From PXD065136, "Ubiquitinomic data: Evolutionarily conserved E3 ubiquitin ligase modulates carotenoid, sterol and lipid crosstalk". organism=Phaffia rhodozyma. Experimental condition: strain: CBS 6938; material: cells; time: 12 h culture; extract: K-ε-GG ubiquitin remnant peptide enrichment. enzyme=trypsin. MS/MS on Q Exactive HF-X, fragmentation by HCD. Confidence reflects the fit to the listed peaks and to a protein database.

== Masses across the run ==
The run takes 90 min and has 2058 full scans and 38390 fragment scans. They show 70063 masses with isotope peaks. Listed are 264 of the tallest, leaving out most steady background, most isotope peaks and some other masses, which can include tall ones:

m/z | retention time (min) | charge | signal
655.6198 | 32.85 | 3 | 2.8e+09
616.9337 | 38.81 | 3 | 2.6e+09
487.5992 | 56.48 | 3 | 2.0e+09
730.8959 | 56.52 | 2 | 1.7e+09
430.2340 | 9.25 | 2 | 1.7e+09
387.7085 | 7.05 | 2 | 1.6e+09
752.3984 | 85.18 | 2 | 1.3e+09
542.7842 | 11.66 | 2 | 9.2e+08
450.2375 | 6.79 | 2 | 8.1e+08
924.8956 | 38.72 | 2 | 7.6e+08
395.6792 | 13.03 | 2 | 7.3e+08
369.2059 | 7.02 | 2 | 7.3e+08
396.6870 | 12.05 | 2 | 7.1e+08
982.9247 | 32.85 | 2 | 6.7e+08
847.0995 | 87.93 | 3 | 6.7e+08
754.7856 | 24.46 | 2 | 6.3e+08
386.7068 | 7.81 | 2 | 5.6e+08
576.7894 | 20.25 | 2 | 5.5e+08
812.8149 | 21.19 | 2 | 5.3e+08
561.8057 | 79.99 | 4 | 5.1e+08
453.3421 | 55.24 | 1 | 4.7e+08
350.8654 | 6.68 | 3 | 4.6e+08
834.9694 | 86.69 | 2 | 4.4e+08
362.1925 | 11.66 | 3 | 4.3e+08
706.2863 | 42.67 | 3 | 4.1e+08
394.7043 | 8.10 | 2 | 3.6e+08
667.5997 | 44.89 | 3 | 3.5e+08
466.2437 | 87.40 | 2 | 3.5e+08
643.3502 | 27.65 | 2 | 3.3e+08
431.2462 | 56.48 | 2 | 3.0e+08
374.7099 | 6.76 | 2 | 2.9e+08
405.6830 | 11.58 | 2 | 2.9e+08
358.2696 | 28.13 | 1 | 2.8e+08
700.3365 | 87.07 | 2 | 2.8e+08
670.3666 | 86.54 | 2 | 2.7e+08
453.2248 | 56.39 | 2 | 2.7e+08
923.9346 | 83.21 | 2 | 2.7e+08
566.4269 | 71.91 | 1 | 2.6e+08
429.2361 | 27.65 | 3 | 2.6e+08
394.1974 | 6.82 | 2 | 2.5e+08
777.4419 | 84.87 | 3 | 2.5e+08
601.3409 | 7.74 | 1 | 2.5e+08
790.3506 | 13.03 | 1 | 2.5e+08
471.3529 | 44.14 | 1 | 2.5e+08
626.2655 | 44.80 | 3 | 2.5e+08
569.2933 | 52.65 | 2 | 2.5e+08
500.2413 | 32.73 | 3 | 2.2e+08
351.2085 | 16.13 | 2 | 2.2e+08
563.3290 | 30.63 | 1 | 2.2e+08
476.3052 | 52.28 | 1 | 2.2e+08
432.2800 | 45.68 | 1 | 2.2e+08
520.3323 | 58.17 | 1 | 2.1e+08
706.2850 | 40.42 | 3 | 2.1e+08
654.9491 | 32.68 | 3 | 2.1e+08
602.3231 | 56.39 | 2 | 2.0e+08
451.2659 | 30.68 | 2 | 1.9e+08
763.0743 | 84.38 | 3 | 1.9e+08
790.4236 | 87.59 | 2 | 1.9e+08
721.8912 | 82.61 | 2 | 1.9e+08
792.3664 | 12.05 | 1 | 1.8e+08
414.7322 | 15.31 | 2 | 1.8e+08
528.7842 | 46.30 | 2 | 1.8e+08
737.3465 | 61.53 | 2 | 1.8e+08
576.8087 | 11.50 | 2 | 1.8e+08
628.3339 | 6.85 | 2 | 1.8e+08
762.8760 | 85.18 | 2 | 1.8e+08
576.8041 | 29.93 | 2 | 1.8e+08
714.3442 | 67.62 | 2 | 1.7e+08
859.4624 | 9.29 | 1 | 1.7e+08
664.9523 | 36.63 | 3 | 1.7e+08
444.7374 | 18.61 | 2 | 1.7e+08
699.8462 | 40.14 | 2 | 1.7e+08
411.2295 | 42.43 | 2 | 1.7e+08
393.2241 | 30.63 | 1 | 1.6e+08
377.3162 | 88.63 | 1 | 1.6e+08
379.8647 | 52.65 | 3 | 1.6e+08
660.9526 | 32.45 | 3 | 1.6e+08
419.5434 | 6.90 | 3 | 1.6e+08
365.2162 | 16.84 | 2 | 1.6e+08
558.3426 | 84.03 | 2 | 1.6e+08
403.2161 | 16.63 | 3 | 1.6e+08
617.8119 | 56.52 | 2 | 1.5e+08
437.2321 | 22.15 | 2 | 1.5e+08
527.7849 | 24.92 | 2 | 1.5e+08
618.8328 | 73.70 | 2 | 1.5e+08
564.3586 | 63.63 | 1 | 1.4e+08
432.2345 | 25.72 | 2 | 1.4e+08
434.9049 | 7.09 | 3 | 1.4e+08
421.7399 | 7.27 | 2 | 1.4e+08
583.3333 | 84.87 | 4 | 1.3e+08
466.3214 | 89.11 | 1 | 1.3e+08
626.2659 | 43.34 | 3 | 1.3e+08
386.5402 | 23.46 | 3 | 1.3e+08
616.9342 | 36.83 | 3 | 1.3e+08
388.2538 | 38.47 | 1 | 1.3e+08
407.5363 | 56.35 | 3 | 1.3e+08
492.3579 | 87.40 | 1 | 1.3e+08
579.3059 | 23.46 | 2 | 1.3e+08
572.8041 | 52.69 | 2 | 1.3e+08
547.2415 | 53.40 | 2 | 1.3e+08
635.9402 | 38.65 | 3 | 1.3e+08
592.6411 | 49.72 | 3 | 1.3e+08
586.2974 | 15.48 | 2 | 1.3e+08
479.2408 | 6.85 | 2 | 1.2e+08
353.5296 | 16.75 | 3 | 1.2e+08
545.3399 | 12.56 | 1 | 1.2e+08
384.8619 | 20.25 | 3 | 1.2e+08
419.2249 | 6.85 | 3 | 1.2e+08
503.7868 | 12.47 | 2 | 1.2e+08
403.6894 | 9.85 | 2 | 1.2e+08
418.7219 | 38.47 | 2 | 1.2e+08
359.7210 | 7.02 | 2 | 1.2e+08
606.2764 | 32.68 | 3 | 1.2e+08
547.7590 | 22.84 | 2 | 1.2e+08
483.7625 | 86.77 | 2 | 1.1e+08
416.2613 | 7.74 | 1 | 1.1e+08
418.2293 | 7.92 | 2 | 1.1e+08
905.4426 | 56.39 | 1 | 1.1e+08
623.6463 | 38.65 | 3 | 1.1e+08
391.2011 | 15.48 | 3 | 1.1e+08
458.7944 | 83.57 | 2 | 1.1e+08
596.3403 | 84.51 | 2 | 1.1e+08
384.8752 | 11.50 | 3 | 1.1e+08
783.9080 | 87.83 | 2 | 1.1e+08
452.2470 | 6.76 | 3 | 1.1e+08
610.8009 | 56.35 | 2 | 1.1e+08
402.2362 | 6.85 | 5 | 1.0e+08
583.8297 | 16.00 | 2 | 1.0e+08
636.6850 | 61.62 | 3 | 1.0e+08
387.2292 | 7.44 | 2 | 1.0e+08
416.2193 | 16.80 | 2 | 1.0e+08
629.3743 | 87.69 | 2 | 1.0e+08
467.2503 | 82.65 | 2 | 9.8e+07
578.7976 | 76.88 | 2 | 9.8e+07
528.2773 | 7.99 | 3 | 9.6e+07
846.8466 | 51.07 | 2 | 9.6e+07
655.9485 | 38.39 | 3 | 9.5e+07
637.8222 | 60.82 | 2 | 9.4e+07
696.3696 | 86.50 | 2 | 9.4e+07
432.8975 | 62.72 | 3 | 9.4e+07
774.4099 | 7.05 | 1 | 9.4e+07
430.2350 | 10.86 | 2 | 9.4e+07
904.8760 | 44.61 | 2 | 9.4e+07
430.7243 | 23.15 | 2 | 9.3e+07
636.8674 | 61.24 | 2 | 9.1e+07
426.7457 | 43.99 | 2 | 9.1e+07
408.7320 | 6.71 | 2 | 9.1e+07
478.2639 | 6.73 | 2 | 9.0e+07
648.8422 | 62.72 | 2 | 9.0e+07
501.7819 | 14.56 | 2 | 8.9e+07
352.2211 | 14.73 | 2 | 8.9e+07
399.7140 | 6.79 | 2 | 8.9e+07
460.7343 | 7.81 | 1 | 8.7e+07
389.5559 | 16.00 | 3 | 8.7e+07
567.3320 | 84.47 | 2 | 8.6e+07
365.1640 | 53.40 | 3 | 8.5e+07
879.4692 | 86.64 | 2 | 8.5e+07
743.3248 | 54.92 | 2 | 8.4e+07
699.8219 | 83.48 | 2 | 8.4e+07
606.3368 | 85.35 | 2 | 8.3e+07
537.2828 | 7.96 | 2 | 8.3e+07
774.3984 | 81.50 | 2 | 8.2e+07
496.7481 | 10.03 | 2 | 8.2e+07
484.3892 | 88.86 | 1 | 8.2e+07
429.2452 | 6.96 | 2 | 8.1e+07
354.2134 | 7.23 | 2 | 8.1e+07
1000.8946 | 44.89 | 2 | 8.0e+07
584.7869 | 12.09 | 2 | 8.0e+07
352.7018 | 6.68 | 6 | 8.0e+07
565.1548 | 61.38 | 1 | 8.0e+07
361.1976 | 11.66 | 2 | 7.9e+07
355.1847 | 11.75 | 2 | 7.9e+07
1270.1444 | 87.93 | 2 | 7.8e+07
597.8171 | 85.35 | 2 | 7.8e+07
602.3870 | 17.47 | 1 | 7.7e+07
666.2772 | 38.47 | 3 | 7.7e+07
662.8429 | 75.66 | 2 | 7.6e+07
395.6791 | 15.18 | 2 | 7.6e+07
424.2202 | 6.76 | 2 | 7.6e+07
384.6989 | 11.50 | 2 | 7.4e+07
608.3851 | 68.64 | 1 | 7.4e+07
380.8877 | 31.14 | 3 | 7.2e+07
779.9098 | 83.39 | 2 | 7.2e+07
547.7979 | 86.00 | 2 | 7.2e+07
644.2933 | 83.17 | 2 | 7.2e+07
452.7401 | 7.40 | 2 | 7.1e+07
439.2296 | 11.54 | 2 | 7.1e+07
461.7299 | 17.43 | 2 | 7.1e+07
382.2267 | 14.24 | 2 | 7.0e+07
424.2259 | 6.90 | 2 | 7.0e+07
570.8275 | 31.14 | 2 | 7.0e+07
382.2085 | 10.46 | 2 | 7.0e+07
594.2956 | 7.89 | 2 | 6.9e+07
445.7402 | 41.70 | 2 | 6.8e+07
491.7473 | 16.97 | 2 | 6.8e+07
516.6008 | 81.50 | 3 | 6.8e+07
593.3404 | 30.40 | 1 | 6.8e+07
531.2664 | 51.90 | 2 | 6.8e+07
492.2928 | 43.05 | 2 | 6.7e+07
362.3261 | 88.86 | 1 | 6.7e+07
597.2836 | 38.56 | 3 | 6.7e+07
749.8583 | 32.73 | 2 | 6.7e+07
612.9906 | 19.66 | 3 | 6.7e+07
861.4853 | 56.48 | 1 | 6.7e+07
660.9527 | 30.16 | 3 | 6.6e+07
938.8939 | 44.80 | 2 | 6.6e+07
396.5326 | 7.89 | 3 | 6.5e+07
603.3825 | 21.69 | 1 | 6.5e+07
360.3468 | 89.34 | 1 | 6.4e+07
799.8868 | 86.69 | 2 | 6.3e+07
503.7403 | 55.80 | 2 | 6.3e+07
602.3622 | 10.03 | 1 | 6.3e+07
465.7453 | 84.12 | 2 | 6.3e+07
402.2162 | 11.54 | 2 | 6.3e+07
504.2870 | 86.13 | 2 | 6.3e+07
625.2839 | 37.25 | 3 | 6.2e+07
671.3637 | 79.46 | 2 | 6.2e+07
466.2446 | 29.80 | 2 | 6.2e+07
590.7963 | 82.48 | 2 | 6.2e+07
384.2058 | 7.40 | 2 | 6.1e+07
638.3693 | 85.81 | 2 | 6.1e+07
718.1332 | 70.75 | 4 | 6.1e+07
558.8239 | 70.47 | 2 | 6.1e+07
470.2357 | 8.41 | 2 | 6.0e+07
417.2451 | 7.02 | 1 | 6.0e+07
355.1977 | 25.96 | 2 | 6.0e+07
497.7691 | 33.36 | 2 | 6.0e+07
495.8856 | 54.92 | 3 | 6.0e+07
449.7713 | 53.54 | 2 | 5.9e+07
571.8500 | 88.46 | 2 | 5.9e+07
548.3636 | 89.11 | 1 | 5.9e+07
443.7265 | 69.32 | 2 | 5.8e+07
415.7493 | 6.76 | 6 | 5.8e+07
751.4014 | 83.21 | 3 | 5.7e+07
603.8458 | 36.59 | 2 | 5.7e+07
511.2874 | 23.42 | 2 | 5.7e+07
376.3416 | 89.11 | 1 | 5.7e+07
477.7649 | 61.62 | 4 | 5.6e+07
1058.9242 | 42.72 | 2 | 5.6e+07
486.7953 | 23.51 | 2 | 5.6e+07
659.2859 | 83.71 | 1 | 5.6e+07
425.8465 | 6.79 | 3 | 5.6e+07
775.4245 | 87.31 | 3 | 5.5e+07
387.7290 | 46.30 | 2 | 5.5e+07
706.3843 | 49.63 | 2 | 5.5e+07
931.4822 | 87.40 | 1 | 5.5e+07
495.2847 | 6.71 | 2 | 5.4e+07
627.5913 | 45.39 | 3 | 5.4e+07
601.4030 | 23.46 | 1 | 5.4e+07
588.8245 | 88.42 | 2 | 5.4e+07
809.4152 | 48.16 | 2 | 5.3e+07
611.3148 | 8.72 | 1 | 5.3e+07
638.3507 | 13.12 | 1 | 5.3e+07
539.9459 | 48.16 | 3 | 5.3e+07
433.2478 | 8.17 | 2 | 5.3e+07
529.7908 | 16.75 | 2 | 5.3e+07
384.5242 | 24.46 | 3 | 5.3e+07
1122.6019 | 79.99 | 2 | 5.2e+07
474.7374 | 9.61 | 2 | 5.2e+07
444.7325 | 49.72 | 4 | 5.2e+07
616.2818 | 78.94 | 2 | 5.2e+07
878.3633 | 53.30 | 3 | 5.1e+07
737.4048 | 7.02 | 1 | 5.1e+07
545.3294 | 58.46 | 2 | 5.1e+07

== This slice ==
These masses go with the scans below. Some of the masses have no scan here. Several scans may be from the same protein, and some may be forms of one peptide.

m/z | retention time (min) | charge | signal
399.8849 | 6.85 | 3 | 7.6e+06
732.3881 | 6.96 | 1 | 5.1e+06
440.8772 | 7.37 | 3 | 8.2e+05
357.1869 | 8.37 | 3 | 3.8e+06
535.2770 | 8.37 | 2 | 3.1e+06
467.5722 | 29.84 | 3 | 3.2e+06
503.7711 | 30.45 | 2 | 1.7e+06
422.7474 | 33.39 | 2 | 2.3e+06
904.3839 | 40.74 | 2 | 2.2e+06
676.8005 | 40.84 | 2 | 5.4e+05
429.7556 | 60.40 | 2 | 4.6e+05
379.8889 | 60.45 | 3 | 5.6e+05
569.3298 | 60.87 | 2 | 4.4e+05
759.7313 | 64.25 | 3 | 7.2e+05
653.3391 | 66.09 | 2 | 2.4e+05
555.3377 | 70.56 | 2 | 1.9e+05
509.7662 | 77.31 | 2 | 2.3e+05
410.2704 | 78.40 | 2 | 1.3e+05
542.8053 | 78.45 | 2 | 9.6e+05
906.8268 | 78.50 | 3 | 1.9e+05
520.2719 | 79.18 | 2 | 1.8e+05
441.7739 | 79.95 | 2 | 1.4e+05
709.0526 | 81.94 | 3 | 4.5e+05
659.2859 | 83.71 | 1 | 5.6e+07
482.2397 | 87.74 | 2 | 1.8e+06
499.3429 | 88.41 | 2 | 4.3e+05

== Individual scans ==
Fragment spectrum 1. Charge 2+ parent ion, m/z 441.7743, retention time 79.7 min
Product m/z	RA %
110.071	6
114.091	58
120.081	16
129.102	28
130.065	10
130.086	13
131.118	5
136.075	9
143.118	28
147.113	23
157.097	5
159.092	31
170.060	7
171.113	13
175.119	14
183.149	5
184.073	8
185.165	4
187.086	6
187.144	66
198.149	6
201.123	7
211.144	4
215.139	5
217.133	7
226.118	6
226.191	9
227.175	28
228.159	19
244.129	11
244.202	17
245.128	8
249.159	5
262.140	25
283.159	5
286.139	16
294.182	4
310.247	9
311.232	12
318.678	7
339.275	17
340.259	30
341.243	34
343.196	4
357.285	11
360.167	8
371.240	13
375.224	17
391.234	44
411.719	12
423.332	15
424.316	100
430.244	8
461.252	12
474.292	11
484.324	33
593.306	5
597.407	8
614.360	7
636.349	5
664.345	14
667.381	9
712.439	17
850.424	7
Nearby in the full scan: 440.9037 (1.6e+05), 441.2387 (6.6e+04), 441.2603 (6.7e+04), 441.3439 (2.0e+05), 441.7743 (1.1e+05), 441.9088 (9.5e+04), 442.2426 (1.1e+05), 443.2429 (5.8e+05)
Assignment: GLDLPLVR
Confidence in the match: 55%
Alternatives: something else, probability 45%
Source protein: ATP-dependent RNA helicase (A0A0F7STW5, Phaffia rhodozyma), if the peptide is right
Fragment annotation: 143.118: a2, 171.113: b2, 175.119: y1, 286.139: b3, 484.324: y4, 597.407: y5, 712.439: y6

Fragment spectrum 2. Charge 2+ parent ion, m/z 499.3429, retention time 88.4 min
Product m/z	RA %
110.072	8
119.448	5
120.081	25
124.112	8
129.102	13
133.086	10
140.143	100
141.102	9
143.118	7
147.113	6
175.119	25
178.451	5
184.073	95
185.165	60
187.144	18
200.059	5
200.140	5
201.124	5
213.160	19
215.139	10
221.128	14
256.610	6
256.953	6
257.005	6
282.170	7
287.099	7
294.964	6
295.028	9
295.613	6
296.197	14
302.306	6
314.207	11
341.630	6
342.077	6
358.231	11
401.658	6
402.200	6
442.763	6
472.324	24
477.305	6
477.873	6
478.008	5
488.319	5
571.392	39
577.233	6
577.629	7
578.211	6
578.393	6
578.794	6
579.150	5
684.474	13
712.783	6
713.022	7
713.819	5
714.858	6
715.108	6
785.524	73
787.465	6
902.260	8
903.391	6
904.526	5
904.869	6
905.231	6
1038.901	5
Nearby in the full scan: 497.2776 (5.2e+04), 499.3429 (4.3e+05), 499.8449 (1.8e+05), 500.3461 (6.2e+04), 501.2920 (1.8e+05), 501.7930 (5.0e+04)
Assignment: LVTLVALLR
Confidence in the match: 99%
Source protein: ATP-dependent RNA helicase (A0A0F7STW5, Phaffia rhodozyma)
Fragment annotation: 175.119: y1, 185.165: a2, 213.160: b2, 296.197: b3-H2O, 314.207: b3, 472.324: y4, 571.392: y5, 684.474: y6, 785.524: y7

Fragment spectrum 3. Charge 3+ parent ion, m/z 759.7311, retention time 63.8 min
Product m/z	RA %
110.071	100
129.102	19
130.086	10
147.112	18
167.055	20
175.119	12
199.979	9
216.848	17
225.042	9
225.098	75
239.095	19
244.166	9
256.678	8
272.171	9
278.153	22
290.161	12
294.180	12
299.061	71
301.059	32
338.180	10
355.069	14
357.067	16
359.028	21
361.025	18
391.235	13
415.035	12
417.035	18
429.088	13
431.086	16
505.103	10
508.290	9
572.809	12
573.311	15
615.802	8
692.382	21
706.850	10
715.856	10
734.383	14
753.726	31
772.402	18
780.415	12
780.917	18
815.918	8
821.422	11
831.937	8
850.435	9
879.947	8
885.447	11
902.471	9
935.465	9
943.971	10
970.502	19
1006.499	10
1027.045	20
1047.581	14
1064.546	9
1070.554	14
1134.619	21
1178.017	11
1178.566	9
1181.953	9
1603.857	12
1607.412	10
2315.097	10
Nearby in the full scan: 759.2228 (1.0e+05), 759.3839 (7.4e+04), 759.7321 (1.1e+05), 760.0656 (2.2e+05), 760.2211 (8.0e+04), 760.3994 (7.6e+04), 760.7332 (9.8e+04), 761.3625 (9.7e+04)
Assignment: HSIGLAGQGGQHSSLLSQQLMK
Confidence in the match: 99%
Source protein: Pre-mRNA-splicing factor PRP46 (A0A0F7SX99, Phaffia rhodozyma)
Fragment annotation: 110.071: immonium H, 129.102: y1-H2O, 130.086: y1-NH3, 147.112: y1, 225.098: b2, 278.153: y2, 290.161: b6++, 338.180: b3, 391.235: y3, 508.290: b5, 615.802: b13++, 706.850: b15-H2O++, 715.856: b15++, 734.383: y6, 753.726: parent-H2O+++, 772.402: b16++, 815.918: b17++, 821.422: b9, 879.947: b18++, 885.447: y17++, 935.465: b19-NH3++, 943.971: b19++, 970.502: y19++, 1006.499: b11, 1027.045: y20++, 1047.581: y9, 1070.554: y21++, 1134.619: y10

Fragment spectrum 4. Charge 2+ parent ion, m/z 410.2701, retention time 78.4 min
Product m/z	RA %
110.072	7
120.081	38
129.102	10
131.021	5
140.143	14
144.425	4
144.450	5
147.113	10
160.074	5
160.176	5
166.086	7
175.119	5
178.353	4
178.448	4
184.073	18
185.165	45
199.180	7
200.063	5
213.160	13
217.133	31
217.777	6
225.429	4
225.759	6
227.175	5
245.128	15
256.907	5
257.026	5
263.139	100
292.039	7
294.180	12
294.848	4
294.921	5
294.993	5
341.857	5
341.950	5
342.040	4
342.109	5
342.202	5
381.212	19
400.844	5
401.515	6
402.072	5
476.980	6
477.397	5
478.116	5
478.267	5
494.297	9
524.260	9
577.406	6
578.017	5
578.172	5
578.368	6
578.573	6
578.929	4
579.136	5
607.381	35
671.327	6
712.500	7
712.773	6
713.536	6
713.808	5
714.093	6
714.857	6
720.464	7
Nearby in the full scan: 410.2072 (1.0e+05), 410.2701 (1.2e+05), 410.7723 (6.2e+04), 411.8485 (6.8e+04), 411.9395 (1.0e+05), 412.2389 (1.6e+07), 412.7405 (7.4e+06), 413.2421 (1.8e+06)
Assignment: VILISFK
Confidence in the match: 99%
Source protein: Snf2 family dna-dependent atpase (A0A0F7SSE8, Phaffia rhodozyma)
Fragment annotation: 120.081: immonium F, 129.102: y1-H2O, 147.113: y1, 185.165: a2, 213.160: b2, 294.180: y2, 381.212: y3, 494.297: y4, 607.381: y5, 720.464: y6

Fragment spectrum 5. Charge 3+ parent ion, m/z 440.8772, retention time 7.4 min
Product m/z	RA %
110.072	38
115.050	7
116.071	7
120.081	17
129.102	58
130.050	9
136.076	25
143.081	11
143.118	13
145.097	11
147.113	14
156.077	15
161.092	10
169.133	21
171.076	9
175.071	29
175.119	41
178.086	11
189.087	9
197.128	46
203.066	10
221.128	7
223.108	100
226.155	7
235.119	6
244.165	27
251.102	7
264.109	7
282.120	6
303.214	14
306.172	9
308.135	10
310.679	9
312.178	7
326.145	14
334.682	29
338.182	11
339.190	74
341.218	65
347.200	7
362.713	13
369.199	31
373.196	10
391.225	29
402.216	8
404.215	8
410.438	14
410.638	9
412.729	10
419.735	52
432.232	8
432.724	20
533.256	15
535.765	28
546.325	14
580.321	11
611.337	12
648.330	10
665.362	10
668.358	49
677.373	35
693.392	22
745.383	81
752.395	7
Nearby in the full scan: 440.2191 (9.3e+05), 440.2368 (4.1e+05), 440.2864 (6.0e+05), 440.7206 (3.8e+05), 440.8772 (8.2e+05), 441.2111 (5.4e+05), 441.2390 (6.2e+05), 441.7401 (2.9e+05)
Assignment: SYSTHPSEEKR
Confidence in the match: 99%
Source protein: ATP-dependent RNA helicase (A0A0F7STW5, Phaffia rhodozyma)
Fragment annotation: 110.072: immonium H, 136.076: immonium Y, 175.119: y1, 223.108: a2, 251.102: b2, 303.214: y2, 308.135: int STH-H2O, 326.145: int STH, 373.196: y6++, 432.724: y7-H2O++, 535.765: y9++, 648.330: y5, 745.383: y6

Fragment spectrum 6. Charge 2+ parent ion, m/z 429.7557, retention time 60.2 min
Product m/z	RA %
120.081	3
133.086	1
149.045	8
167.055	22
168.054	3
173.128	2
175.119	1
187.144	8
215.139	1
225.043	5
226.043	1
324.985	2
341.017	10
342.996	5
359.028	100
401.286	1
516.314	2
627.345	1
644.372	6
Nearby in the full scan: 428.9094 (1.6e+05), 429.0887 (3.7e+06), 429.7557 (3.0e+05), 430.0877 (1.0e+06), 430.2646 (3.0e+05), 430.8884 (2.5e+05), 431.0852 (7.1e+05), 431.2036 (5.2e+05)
Assignment: TLQDLIR
Confidence in the match: 75%
Alternatives: TLQDIIR, probability 15%
These differ only by I and L, which have the same mass.
Source protein: Vacuolar H-ATPase V1 sector, subunit G (A0A0F7SKK5, Phaffia rhodozyma)
Fragment annotation under the best match: 175.119: y1, 187.144: a2, 215.139: b2, 401.286: y3, 516.314: y4, 627.345: y5-NH3, 644.372: y5

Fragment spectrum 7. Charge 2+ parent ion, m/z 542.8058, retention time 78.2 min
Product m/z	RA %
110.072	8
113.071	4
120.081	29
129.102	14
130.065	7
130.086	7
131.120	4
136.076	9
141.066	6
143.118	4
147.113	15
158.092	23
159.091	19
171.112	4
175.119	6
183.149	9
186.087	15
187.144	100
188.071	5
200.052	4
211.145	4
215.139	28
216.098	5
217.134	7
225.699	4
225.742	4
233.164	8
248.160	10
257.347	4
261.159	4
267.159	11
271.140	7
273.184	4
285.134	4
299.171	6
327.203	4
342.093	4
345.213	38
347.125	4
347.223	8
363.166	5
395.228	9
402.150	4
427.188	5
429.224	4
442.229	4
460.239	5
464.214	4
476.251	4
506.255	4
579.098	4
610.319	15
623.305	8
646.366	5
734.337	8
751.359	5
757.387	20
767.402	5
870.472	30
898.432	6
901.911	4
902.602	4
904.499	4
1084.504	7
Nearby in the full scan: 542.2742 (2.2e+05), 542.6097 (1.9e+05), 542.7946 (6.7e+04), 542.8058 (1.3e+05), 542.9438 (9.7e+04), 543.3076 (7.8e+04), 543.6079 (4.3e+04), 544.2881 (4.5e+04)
Assignment: TIIFSQFTK
Confidence in the match: 99%
Source protein: Snf2 family dna-dependent atpase (A0A0F7SSE8, Phaffia rhodozyma)
Fragment annotation: 120.081: immonium F, 129.102: y1-H2O, 130.086: y1-NH3, 147.113: y1, 187.144: a2, 215.139: b2, 216.098: int SQ, 233.164: int IF-CO, 248.160: y2, 261.159: int IF, 363.166: int FSQ, 395.228: y3, 464.214: int SQFT, 476.251: int IFSQ, 610.319: y5, 757.387: y6, 870.472: y7

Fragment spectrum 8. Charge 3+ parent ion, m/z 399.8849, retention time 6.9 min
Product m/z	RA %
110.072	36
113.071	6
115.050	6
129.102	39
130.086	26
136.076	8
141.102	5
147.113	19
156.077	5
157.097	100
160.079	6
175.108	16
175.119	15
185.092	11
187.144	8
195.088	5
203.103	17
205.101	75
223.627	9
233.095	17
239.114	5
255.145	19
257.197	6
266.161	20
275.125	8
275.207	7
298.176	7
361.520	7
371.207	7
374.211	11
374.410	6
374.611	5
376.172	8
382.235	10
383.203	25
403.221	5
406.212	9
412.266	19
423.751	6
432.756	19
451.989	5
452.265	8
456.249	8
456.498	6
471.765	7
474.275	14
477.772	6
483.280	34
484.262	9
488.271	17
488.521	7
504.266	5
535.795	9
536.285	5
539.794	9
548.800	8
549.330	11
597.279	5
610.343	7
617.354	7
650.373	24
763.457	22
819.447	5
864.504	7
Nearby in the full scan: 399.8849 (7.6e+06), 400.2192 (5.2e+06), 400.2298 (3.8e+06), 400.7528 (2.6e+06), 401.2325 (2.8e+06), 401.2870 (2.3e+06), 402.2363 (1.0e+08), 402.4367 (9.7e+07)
Assignment: TMTTLTHHKK
Confidence in the match: 99%
Source protein: Pre-mRNA-splicing factor PRP46 (A0A0F7SX99, Phaffia rhodozyma)
Fragment annotation: 110.072: immonium H, 129.102: y1-H2O, 130.086: y1-NH3, 147.113: y1, 175.108: int TT-CO, 185.092: int TT-H2O, 203.103: int TT, 205.101: a2, 233.095: b2, 239.114: int TH, 257.197: y2-H2O, 266.161: int HK, 275.125: int HH, 275.207: y2, 376.172: int THH, 382.235: y6++, 403.221: int HHK, 412.266: y3, 423.751: y7-H2O++, 432.756: y7++, 474.275: y8-H2O++, 483.280: y8++, 504.266: int THHK, 539.794: y9-H2O++, 548.800: y9++, 549.330: y4, 650.373: y5, 763.457: y6, 864.504: y7

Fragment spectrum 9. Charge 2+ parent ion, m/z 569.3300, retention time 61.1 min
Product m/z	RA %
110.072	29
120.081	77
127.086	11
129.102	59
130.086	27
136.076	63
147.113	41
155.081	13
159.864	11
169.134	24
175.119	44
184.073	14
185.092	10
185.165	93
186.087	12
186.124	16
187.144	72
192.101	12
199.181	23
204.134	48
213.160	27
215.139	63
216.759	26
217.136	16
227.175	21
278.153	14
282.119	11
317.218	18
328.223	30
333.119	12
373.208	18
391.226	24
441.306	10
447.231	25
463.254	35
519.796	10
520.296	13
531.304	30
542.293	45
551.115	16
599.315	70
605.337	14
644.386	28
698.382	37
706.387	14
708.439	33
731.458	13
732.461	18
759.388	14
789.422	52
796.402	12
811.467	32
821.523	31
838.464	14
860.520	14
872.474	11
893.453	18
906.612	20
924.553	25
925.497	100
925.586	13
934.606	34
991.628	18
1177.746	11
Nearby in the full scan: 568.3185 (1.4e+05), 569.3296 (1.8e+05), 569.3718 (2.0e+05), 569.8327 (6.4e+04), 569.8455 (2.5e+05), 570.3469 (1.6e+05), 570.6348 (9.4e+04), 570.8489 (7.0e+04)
Assignment: VISGHLGWIR
Confidence in the match: 99%
Source protein: Pre-mRNA-splicing factor PRP46 (A0A0F7SX99, Phaffia rhodozyma)
Fragment annotation: 110.072: immonium H, 175.119: y1, 185.165: a2, 213.160: b2, 282.119: int SGH, 391.226: y6++, 463.254: y8++, 519.796: y9++, 520.296: y9++ 13C, 531.304: y4, 644.386: y5, 838.464: y7, 925.497: y8
Likely also present: TIILVGPPGSGK (2+), giving 147.113: y1, 204.134: y2, 215.139: b2, 328.223: b3, 441.306: b4, 542.293: y6, 599.315: y7, 698.382: y8, 811.467: y9, 924.553: y10

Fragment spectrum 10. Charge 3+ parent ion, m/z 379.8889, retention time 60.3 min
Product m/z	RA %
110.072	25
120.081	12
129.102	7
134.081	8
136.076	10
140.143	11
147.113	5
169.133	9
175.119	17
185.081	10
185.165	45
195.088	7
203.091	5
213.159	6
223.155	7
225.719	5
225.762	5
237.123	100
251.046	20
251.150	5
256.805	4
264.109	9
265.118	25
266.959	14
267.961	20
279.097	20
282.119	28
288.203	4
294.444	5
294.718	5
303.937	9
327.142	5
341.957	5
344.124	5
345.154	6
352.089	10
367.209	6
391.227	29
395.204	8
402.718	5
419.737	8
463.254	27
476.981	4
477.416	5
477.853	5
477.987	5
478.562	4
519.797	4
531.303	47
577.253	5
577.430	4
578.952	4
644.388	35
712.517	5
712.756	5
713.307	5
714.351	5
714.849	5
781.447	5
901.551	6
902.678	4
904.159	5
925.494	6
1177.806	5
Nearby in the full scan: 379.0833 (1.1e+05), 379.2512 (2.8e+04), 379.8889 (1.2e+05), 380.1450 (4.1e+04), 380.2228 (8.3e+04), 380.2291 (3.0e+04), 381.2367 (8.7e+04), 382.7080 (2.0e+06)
The same neutral mass as scan 9, in a different charge state. The peaks in common include that scan's b2, y1, y4, y5, y6++, y8, y8++ and y9++.
Assignment: VISGHLGWIR
Confidence in the match: 99%
Source protein: Pre-mRNA-splicing factor PRP46 (A0A0F7SX99, Phaffia rhodozyma)
Fragment annotation: 110.072: immonium H, 175.119: y1, 185.165: a2, 213.159: b2, 264.109: int SGH-H2O, 282.119: int SGH, 288.203: y2, 391.227: y6++, 395.204: int ISGH, 419.737: y7++, 463.254: y8++, 519.797: y9++, 531.303: y4, 644.388: y5, 781.447: y6, 925.494: y8

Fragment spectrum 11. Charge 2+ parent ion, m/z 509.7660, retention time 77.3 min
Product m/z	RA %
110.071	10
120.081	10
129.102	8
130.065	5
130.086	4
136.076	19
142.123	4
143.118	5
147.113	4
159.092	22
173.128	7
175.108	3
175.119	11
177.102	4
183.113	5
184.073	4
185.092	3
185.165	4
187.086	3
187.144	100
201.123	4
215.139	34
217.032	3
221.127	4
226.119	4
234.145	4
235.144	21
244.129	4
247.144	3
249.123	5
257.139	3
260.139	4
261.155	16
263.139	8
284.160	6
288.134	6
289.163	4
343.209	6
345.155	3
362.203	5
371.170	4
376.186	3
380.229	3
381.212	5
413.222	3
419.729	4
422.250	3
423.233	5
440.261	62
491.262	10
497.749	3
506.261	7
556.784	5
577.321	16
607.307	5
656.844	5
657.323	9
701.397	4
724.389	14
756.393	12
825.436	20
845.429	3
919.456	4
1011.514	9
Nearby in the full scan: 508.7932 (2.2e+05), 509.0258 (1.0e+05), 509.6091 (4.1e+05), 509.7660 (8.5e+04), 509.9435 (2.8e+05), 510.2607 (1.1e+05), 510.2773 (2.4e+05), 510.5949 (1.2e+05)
Assignment: VYVFEFSK
Confidence in the match: 99%
Source protein: WD40 repeat stress protein/actin interacting protein (A0A0F7SWD4, Phaffia rhodozyma)
Fragment annotation: 120.081: immonium F, 129.102: y1-H2O, 130.086: y1-NH3, 136.076: immonium Y, 147.113: y1, 234.145: y2, 235.144: a2, 263.139: b2, 362.203: b3, 381.212: y3, 491.262: b4-H2O, 657.323: y5, 756.393: y6, 919.456: y7
Likely also present: TLVTTWTFHPPAR (3+), giving 175.119: y1, 215.139: b2, 343.209: y3, 440.261: y4, 577.321: y5, 724.389: y6, 825.436: y7, 1011.514: y8

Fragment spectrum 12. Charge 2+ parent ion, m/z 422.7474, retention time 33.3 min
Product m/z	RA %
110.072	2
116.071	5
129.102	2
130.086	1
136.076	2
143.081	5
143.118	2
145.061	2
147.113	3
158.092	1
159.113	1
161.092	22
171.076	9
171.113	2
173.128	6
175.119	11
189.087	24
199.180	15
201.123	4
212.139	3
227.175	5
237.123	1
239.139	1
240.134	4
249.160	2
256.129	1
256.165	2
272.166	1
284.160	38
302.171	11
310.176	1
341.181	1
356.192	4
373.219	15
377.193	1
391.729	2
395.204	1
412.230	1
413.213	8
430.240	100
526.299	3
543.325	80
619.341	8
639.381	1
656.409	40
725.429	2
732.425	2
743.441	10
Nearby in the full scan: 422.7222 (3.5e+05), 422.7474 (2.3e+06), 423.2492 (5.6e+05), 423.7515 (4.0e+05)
Assignment: TSLLGPTR
Confidence in the match: 99%
Source protein: WD40 repeat stress protein/actin interacting protein (A0A0F7SWD4, Phaffia rhodozyma)
Fragment annotation: 143.118: int LG-CO, 158.092: y1-NH3, 161.092: a2, 171.076: b2-H2O, 171.113: int LG, 173.128: int SL-CO, 175.119: y1, 189.087: b2, 199.180: int LL-CO, 201.123: int SL, 227.175: int LL, 256.129: int GPT, 272.166: y5++, 284.160: b3-H2O, 302.171: b3, 356.192: y3-NH3, 373.219: y3, 412.230: y4-H2O, 413.213: y4-NH3, 430.240: y4, 526.299: y5-NH3, 543.325: y5, 639.381: y6-NH3, 656.409: y6, 725.429: y7-H2O, 743.441: y7

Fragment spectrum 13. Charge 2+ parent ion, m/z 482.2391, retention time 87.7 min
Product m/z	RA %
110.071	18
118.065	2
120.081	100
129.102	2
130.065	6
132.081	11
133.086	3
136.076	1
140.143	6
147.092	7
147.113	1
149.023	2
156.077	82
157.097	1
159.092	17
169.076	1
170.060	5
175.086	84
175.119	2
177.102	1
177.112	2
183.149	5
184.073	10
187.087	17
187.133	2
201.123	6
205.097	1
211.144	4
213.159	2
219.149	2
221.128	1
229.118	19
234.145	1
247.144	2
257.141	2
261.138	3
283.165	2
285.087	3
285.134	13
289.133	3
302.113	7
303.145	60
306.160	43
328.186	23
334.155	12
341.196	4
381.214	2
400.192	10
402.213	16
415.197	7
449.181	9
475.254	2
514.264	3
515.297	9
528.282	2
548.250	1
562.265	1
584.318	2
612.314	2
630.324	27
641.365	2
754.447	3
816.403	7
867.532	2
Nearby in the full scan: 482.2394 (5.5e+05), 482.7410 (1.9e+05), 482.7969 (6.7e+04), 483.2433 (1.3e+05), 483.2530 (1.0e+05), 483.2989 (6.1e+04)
Assignment: FWDIVFH
Confidence in the match: 99%
Source protein: WD40 repeat stress protein/actin interacting protein (A0A0F7SWD4, Phaffia rhodozyma)
Fragment annotation: 110.071: immonium H, 120.081: immonium F, 156.077: y1, 159.092: immonium W, 201.123: int DI-CO, 213.159: int IV, 219.149: int VF-CO, 229.118: int DI, 247.144: int VF, 285.134: y2-H2O, 302.113: int WD, 303.145: y2, 306.160: a2, 328.186: int DIV, 334.155: b2, 402.213: y3, 415.197: int WDI, 449.181: b3, 475.254: int DIVF, 514.264: int WDIV, 515.297: y4, 562.265: b4, 612.314: y5-H2O, 630.324: y5, 816.403: y6

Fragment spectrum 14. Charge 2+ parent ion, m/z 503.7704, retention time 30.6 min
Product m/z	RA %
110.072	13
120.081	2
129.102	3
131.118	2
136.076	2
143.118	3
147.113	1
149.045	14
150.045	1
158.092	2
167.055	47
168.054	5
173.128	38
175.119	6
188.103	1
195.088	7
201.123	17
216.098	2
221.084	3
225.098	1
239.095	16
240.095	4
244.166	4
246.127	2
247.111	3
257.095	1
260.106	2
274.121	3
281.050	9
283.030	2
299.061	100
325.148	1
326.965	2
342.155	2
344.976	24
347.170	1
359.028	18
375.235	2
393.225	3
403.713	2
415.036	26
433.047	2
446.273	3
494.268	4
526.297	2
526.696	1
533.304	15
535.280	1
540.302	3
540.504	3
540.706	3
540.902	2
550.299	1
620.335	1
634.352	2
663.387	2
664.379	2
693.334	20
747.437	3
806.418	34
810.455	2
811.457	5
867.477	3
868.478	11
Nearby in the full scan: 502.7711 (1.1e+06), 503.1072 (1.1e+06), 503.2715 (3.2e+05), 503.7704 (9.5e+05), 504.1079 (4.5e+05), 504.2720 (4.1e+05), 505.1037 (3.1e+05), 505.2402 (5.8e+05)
Assignment: TVLC[+57.0215]SATVR
Confidence in the match: 99%
Source protein: ATP-dependent RNA helicase (A0A0F7STW5, Phaffia rhodozyma)
Fragment annotation: 158.092: y1-NH3, 173.128: a2, 175.119: y1, 201.123: b2, 347.170: y6++, 375.235: y3, 403.713: y7++, 446.273: y4, 533.304: y5, 693.334: y6, 806.418: y7

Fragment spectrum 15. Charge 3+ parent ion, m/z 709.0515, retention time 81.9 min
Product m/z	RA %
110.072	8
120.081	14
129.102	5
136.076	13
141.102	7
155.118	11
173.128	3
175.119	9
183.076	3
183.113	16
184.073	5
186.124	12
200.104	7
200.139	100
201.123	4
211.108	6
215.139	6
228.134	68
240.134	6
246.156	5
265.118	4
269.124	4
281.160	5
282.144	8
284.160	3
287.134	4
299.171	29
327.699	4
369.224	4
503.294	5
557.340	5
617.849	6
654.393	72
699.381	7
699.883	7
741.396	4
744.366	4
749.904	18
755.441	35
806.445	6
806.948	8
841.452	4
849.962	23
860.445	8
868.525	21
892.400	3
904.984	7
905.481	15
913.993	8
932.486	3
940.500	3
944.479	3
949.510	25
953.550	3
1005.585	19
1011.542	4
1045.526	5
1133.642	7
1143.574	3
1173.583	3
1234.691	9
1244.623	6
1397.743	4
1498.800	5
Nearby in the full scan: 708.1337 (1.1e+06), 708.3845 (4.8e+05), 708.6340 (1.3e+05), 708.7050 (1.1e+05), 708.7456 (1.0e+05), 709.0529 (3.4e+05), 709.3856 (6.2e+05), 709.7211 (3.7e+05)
Assignment: NLAQSITYTQHLTPPTIAR
Confidence in the match: 99%
Source protein: WD40 repeat stress protein/actin interacting protein (A0A0F7SWD4, Phaffia rhodozyma)
Fragment annotation: 110.072: immonium H, 136.076: immonium Y, 173.128: int SI-CO, 175.119: y1, 183.113: int SI-H2O, 200.104: int AQ, 200.139: a2, 201.123: int SI, 211.108: b2-NH3, 215.139: int IT, 228.134: b2, 246.156: y2, 265.118: int TY, 269.124: int AQS-H2O, 281.160: b3-H2O, 282.144: b3-NH3, 287.134: int AQS, 299.171: b3, 327.699: y6++, 503.294: y9++, 557.340: y5, 617.849: y11++, 654.393: y6, 699.381: y12++, 699.883: y12++ 13C, 741.396: y13-NH3++, 749.904: y13++, 755.441: y7, 806.445: y14++, 806.948: y14++ 13C, 841.452: y15-NH3++, 849.962: y15++, 868.525: y8, 904.984: y16-H2O++, 905.481: y16-NH3++, 913.993: y16++, 940.500: b17++, 949.510: y17++, 1005.585: y9, 1133.642: y10, 1234.691: y11, 1397.743: y12, 1498.800: y13

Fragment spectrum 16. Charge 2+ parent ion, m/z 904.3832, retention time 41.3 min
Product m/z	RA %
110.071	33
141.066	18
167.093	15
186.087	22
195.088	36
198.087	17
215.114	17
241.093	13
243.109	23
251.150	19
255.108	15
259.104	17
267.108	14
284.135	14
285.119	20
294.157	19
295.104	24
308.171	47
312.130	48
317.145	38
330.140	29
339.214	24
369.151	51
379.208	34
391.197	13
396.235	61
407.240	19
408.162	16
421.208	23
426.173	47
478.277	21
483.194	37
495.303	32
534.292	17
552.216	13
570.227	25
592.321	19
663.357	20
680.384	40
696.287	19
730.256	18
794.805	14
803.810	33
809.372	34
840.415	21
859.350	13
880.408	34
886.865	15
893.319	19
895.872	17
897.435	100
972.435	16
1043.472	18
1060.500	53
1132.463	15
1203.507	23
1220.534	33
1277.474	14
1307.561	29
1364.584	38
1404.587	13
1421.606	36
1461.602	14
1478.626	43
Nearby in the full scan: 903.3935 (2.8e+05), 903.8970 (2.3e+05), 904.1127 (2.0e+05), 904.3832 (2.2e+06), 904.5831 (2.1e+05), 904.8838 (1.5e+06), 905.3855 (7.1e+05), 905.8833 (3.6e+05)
Assignment: unidentified

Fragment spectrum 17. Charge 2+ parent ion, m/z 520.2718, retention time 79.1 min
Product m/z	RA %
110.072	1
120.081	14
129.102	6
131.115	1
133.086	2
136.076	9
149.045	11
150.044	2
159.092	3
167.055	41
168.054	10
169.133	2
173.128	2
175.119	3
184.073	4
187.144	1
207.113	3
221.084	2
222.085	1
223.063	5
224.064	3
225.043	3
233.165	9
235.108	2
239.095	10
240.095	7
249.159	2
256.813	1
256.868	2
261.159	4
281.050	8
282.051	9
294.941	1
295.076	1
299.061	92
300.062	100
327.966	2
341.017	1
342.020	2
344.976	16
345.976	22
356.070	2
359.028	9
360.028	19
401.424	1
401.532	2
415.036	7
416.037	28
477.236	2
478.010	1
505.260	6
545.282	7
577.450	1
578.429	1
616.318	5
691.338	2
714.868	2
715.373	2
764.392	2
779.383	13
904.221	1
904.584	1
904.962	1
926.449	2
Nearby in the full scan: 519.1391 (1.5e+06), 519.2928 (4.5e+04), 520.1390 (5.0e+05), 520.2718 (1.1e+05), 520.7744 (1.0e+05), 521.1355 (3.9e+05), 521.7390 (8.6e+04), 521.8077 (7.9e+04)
Assignment: LFYAPSWR
Confidence in the match: 90%
Source protein: Vacuolar H-ATPase V1 sector, subunit G (A0A0F7SKK5, Phaffia rhodozyma)
Fragment annotation: 120.081: immonium F, 136.076: immonium Y, 159.092: immonium W, 175.119: y1, 233.165: a2, 261.159: b2, 545.282: y4, 616.318: y5, 779.383: y6, 926.449: y7

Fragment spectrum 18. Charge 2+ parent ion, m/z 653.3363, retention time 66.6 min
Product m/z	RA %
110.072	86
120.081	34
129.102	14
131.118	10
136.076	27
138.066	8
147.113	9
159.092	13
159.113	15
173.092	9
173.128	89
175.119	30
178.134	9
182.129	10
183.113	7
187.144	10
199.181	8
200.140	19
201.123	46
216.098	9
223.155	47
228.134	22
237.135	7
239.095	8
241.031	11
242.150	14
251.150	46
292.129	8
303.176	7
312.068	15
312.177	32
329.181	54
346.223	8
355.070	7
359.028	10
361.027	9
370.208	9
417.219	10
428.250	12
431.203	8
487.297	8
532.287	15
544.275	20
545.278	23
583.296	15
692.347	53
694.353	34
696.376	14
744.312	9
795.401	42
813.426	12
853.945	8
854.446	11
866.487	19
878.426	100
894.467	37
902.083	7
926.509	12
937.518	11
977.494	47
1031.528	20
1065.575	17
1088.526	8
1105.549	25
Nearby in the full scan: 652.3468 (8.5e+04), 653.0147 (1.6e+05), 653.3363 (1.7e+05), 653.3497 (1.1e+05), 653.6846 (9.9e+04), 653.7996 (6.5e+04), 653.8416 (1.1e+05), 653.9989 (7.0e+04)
Assignment: TVQVWFQNQR
Confidence in the match: 99%
Source protein: Transcription factor, contains HOX domain (A0A0F7SR18, Phaffia rhodozyma)
Fragment annotation: 120.081: immonium F, 159.092: immonium W, 173.128: a2, 175.119: y1, 183.113: b2-H2O, 200.140: int VQ-CO, 201.123: b2, 228.134: int VQ, 303.176: y2, 329.181: b3, 417.219: y3, 428.250: b4, 431.203: y6-NH3++, 545.278: y4, 692.347: y5, 878.426: y6, 977.494: y7, 1088.526: y8-NH3, 1105.549: y8

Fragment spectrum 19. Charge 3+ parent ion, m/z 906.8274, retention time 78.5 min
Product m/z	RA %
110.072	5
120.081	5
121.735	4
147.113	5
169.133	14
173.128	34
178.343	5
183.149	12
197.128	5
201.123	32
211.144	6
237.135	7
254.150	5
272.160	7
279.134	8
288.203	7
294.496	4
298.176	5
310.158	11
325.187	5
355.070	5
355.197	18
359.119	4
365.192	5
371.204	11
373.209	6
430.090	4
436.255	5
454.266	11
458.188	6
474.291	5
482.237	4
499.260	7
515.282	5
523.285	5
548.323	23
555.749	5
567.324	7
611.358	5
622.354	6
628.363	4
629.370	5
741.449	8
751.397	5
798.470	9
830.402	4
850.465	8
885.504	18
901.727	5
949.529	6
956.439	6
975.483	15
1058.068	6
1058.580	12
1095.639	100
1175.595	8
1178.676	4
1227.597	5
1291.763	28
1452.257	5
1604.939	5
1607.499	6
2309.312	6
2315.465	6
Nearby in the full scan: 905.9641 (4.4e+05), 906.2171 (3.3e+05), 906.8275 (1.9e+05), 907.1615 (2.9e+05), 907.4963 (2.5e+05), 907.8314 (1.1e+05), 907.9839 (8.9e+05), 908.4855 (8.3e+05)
Assignment: SIATVDQDVQK[+114.0429]QPVPLSGPAVEVVK
Confidence in the match: 99%
Source protein: Vacuolar H-ATPase V1 sector, subunit G (A0A0F7SKK5, Phaffia rhodozyma)
Fragment annotation: 147.113: y1, 169.133: int PV-CO, 173.128: y3++, 183.149: int PL-CO, 197.128: int PV, 201.123: b2, 211.144: int PL, 254.150: b3-H2O, 272.160: b3, 298.176: int PLS, 325.187: int QPV, 355.197: b4-H2O, 359.119: int DQD, 371.204: int QK[+114.0429], 373.209: b4, 454.266: b5-H2O, 458.188: int VDQD, 474.291: y4, 499.260: int QK[+114.0429]Q, 523.285: int PLSGPA, 548.323: y11++, 567.324: int K[+114.0429]QPV, 741.449: y7, 798.470: y8, 885.504: y9, 1058.068: y19-NH3++, 1095.639: y11, 1291.763: y13

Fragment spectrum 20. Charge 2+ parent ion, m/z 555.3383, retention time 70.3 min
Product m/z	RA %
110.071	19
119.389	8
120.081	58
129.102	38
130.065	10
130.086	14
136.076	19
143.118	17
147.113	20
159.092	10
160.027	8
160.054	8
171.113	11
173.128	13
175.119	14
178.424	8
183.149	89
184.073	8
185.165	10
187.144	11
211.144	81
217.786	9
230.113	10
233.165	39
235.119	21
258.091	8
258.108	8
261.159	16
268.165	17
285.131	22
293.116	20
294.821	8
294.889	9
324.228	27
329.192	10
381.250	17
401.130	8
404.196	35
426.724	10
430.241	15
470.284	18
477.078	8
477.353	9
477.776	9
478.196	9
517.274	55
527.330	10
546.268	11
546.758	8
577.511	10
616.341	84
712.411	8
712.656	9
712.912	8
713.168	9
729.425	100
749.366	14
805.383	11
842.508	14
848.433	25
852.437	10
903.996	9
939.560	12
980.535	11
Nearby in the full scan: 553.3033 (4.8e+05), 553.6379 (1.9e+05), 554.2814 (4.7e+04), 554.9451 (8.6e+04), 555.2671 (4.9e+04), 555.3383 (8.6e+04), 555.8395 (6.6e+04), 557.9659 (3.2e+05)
Assignment: GLPIIVSTPGR
Confidence in the match: 99%
Source protein: ATP-dependent RNA helicase (A0A0F7STW5, Phaffia rhodozyma)
Fragment annotation: 143.118: a2, 171.113: b2, 175.119: y1, 268.165: b3, 324.228: int LPI, 329.192: y3, 381.250: b4, 430.241: y4, 470.284: y9++, 517.274: y5, 616.341: y6, 729.425: y7, 842.508: y8, 939.560: y9

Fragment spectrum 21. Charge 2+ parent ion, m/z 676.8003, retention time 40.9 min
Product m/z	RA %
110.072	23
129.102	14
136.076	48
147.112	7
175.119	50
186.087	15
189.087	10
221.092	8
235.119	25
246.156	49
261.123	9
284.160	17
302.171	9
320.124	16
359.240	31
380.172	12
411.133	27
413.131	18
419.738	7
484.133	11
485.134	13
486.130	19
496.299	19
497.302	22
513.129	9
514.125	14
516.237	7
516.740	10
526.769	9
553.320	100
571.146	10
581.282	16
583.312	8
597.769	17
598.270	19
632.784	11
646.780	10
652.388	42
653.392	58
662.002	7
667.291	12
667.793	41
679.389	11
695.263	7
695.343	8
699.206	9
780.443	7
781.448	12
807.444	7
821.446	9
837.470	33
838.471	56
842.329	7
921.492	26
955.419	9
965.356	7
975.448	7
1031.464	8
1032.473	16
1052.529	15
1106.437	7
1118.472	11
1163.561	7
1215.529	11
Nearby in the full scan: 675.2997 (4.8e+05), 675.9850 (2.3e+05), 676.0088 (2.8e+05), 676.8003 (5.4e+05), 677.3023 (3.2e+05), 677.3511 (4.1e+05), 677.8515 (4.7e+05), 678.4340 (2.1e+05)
Assignment: HPYLFSC[+57.0215]GEDK
Confidence in the match: 99%
Source protein: Pre-mRNA-splicing factor PRP46 (A0A0F7SX99, Phaffia rhodozyma)
Fragment annotation: 110.072: immonium H, 129.102: y1-H2O, 136.076: immonium Y, 147.112: y1, 235.119: b2, 380.172: b3-H2O, 667.793: parent-H2O++, 695.263: y6, 842.329: y7, 955.419: y8, 1118.472: y9, 1215.529: y10

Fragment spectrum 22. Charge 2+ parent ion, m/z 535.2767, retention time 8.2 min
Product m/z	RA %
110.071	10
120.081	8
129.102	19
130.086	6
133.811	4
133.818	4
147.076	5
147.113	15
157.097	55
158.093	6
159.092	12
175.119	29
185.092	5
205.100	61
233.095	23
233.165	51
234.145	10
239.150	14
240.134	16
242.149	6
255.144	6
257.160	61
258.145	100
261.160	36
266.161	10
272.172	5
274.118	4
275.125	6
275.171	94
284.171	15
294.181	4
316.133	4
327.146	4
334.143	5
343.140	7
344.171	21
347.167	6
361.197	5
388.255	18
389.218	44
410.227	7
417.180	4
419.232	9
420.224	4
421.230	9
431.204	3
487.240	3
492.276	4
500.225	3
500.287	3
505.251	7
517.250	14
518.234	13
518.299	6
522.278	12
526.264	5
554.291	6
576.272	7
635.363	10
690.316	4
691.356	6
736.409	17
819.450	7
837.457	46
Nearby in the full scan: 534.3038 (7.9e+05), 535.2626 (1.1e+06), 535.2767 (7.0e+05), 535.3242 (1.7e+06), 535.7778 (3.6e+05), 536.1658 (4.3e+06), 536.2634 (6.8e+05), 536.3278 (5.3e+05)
Compared with scan 8, the neutral mass is about 128.09 Da lighter. Recurring here: that scan's b2 and y1. Moved by the same mass: scan 8's y3 to 284.171 (y2 here), y4 to 421.230 (y3 here), y5 to 522.278 (y4 here), y6 to 635.363 (y5 here), y7 to 736.409 (y6 here).
Assignment: TMTTLTHHK
Confidence in the match: 99%
Source protein: Pre-mRNA-splicing factor PRP46 (A0A0F7SX99, Phaffia rhodozyma)
Fragment annotation: 110.071: immonium H, 129.102: y1-H2O, 130.086: y1-NH3, 147.113: y1, 205.100: a2, 233.095: b2, 266.161: y2-H2O, 284.171: y2, 316.133: b3-H2O, 334.143: b3, 410.227: y7-H2O++, 417.180: b4-H2O, 419.232: y7++, 421.230: y3, 505.251: y4-NH3, 522.278: y4, 635.363: y5, 736.409: y6, 819.450: y7-H2O, 837.457: y7

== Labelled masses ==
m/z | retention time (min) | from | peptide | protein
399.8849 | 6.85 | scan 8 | TMTTLTHHKK | Pre-mRNA-splicing factor PRP46 (A0A0F7SX99)
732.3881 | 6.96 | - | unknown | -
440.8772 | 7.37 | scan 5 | SYSTHPSEEKR | ATP-dependent RNA helicase (A0A0F7STW5)
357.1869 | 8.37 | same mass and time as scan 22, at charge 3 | TMTTLTHHK | Pre-mRNA-splicing factor PRP46 (A0A0F7SX99)
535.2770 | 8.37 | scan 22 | TMTTLTHHK | Pre-mRNA-splicing factor PRP46 (A0A0F7SX99)
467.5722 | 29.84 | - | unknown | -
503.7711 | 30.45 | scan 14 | TVLC[+57.0215]SATVR | ATP-dependent RNA helicase (A0A0F7STW5)
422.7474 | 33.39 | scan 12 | TSLLGPTR | WD40 repeat stress protein/actin interacting protein (A0A0F7SWD4)
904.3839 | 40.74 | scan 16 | unknown | -
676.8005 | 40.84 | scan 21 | HPYLFSC[+57.0215]GEDK | Pre-mRNA-splicing factor PRP46 (A0A0F7SX99)
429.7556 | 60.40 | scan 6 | TLQDLIR (I or L uncertain) | Vacuolar H-ATPase V1 sector, subunit G (A0A0F7SKK5)
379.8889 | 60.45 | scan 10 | VISGHLGWIR | Pre-mRNA-splicing factor PRP46 (A0A0F7SX99)
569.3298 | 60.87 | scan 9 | VISGHLGWIR | Pre-mRNA-splicing factor PRP46 (A0A0F7SX99)
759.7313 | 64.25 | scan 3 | HSIGLAGQGGQHSSLLSQQLMK | Pre-mRNA-splicing factor PRP46 (A0A0F7SX99)
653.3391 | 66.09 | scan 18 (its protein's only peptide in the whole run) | TVQVWFQNQR | Transcription factor, contains HOX domain (A0A0F7SR18) (rests on one peptide)
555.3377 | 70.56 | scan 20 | GLPIIVSTPGR | ATP-dependent RNA helicase (A0A0F7STW5)
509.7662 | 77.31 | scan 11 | VYVFEFSK | WD40 repeat stress protein/actin interacting protein (A0A0F7SWD4)
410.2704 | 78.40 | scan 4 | VILISFK | Snf2 family dna-dependent atpase (A0A0F7SSE8)
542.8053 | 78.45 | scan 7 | TIIFSQFTK | Snf2 family dna-dependent atpase (A0A0F7SSE8)
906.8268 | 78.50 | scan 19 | SIATVDQDVQK[+114.0429]QPVPLSGPAVEVVK | Vacuolar H-ATPase V1 sector, subunit G (A0A0F7SKK5)
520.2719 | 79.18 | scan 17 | LFYAPSWR | Vacuolar H-ATPase V1 sector, subunit G (A0A0F7SKK5)
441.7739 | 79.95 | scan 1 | GLDLPLVR (uncertain) | ATP-dependent RNA helicase (A0A0F7STW5), if the peptide is right
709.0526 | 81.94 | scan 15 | NLAQSITYTQHLTPPTIAR | WD40 repeat stress protein/actin interacting protein (A0A0F7SWD4)
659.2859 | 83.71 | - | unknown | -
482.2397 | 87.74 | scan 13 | FWDIVFH | WD40 repeat stress protein/actin interacting protein (A0A0F7SWD4)
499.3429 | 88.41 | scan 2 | LVTLVALLR | ATP-dependent RNA helicase (A0A0F7STW5)

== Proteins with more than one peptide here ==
- Scans 2, 5, 14 and 20: 4 peptides of ATP-dependent RNA helicase (A0A0F7STW5, Phaffia rhodozyma). These scans cover residues 368-378, 452-460, 547-555 and 837-847 of its 959 residues. Scan 1 may belong here too.
- Scans 3, 8, 9, 10, 21 and 22: 5 peptides of Pre-mRNA-splicing factor PRP46 (A0A0F7SX99, Phaffia rhodozyma). These scans cover residues 123-144, 164-173, 223-233 and 329-338 of its 460 residues.
- Scans 4 and 7: 2 peptides of Snf2 family dna-dependent atpase (A0A0F7SSE8, Phaffia rhodozyma). These scans cover residues 732-740 and 783-789 of its 896 residues.
- Scans 6, 17 and 19: 3 peptides of Vacuolar H-ATPase V1 sector, subunit G (A0A0F7SKK5, Phaffia rhodozyma). These scans cover residues 5-11, 943-967 and 1622-1629 of its 1643 residues.
- Scans 11, 12, 13 and 15: 4 peptides of WD40 repeat stress protein/actin interacting protein (A0A0F7SWD4, Phaffia rhodozyma). These scans cover residues 47-65, 318-325, 466-473 and 604-610 of its 610 residues.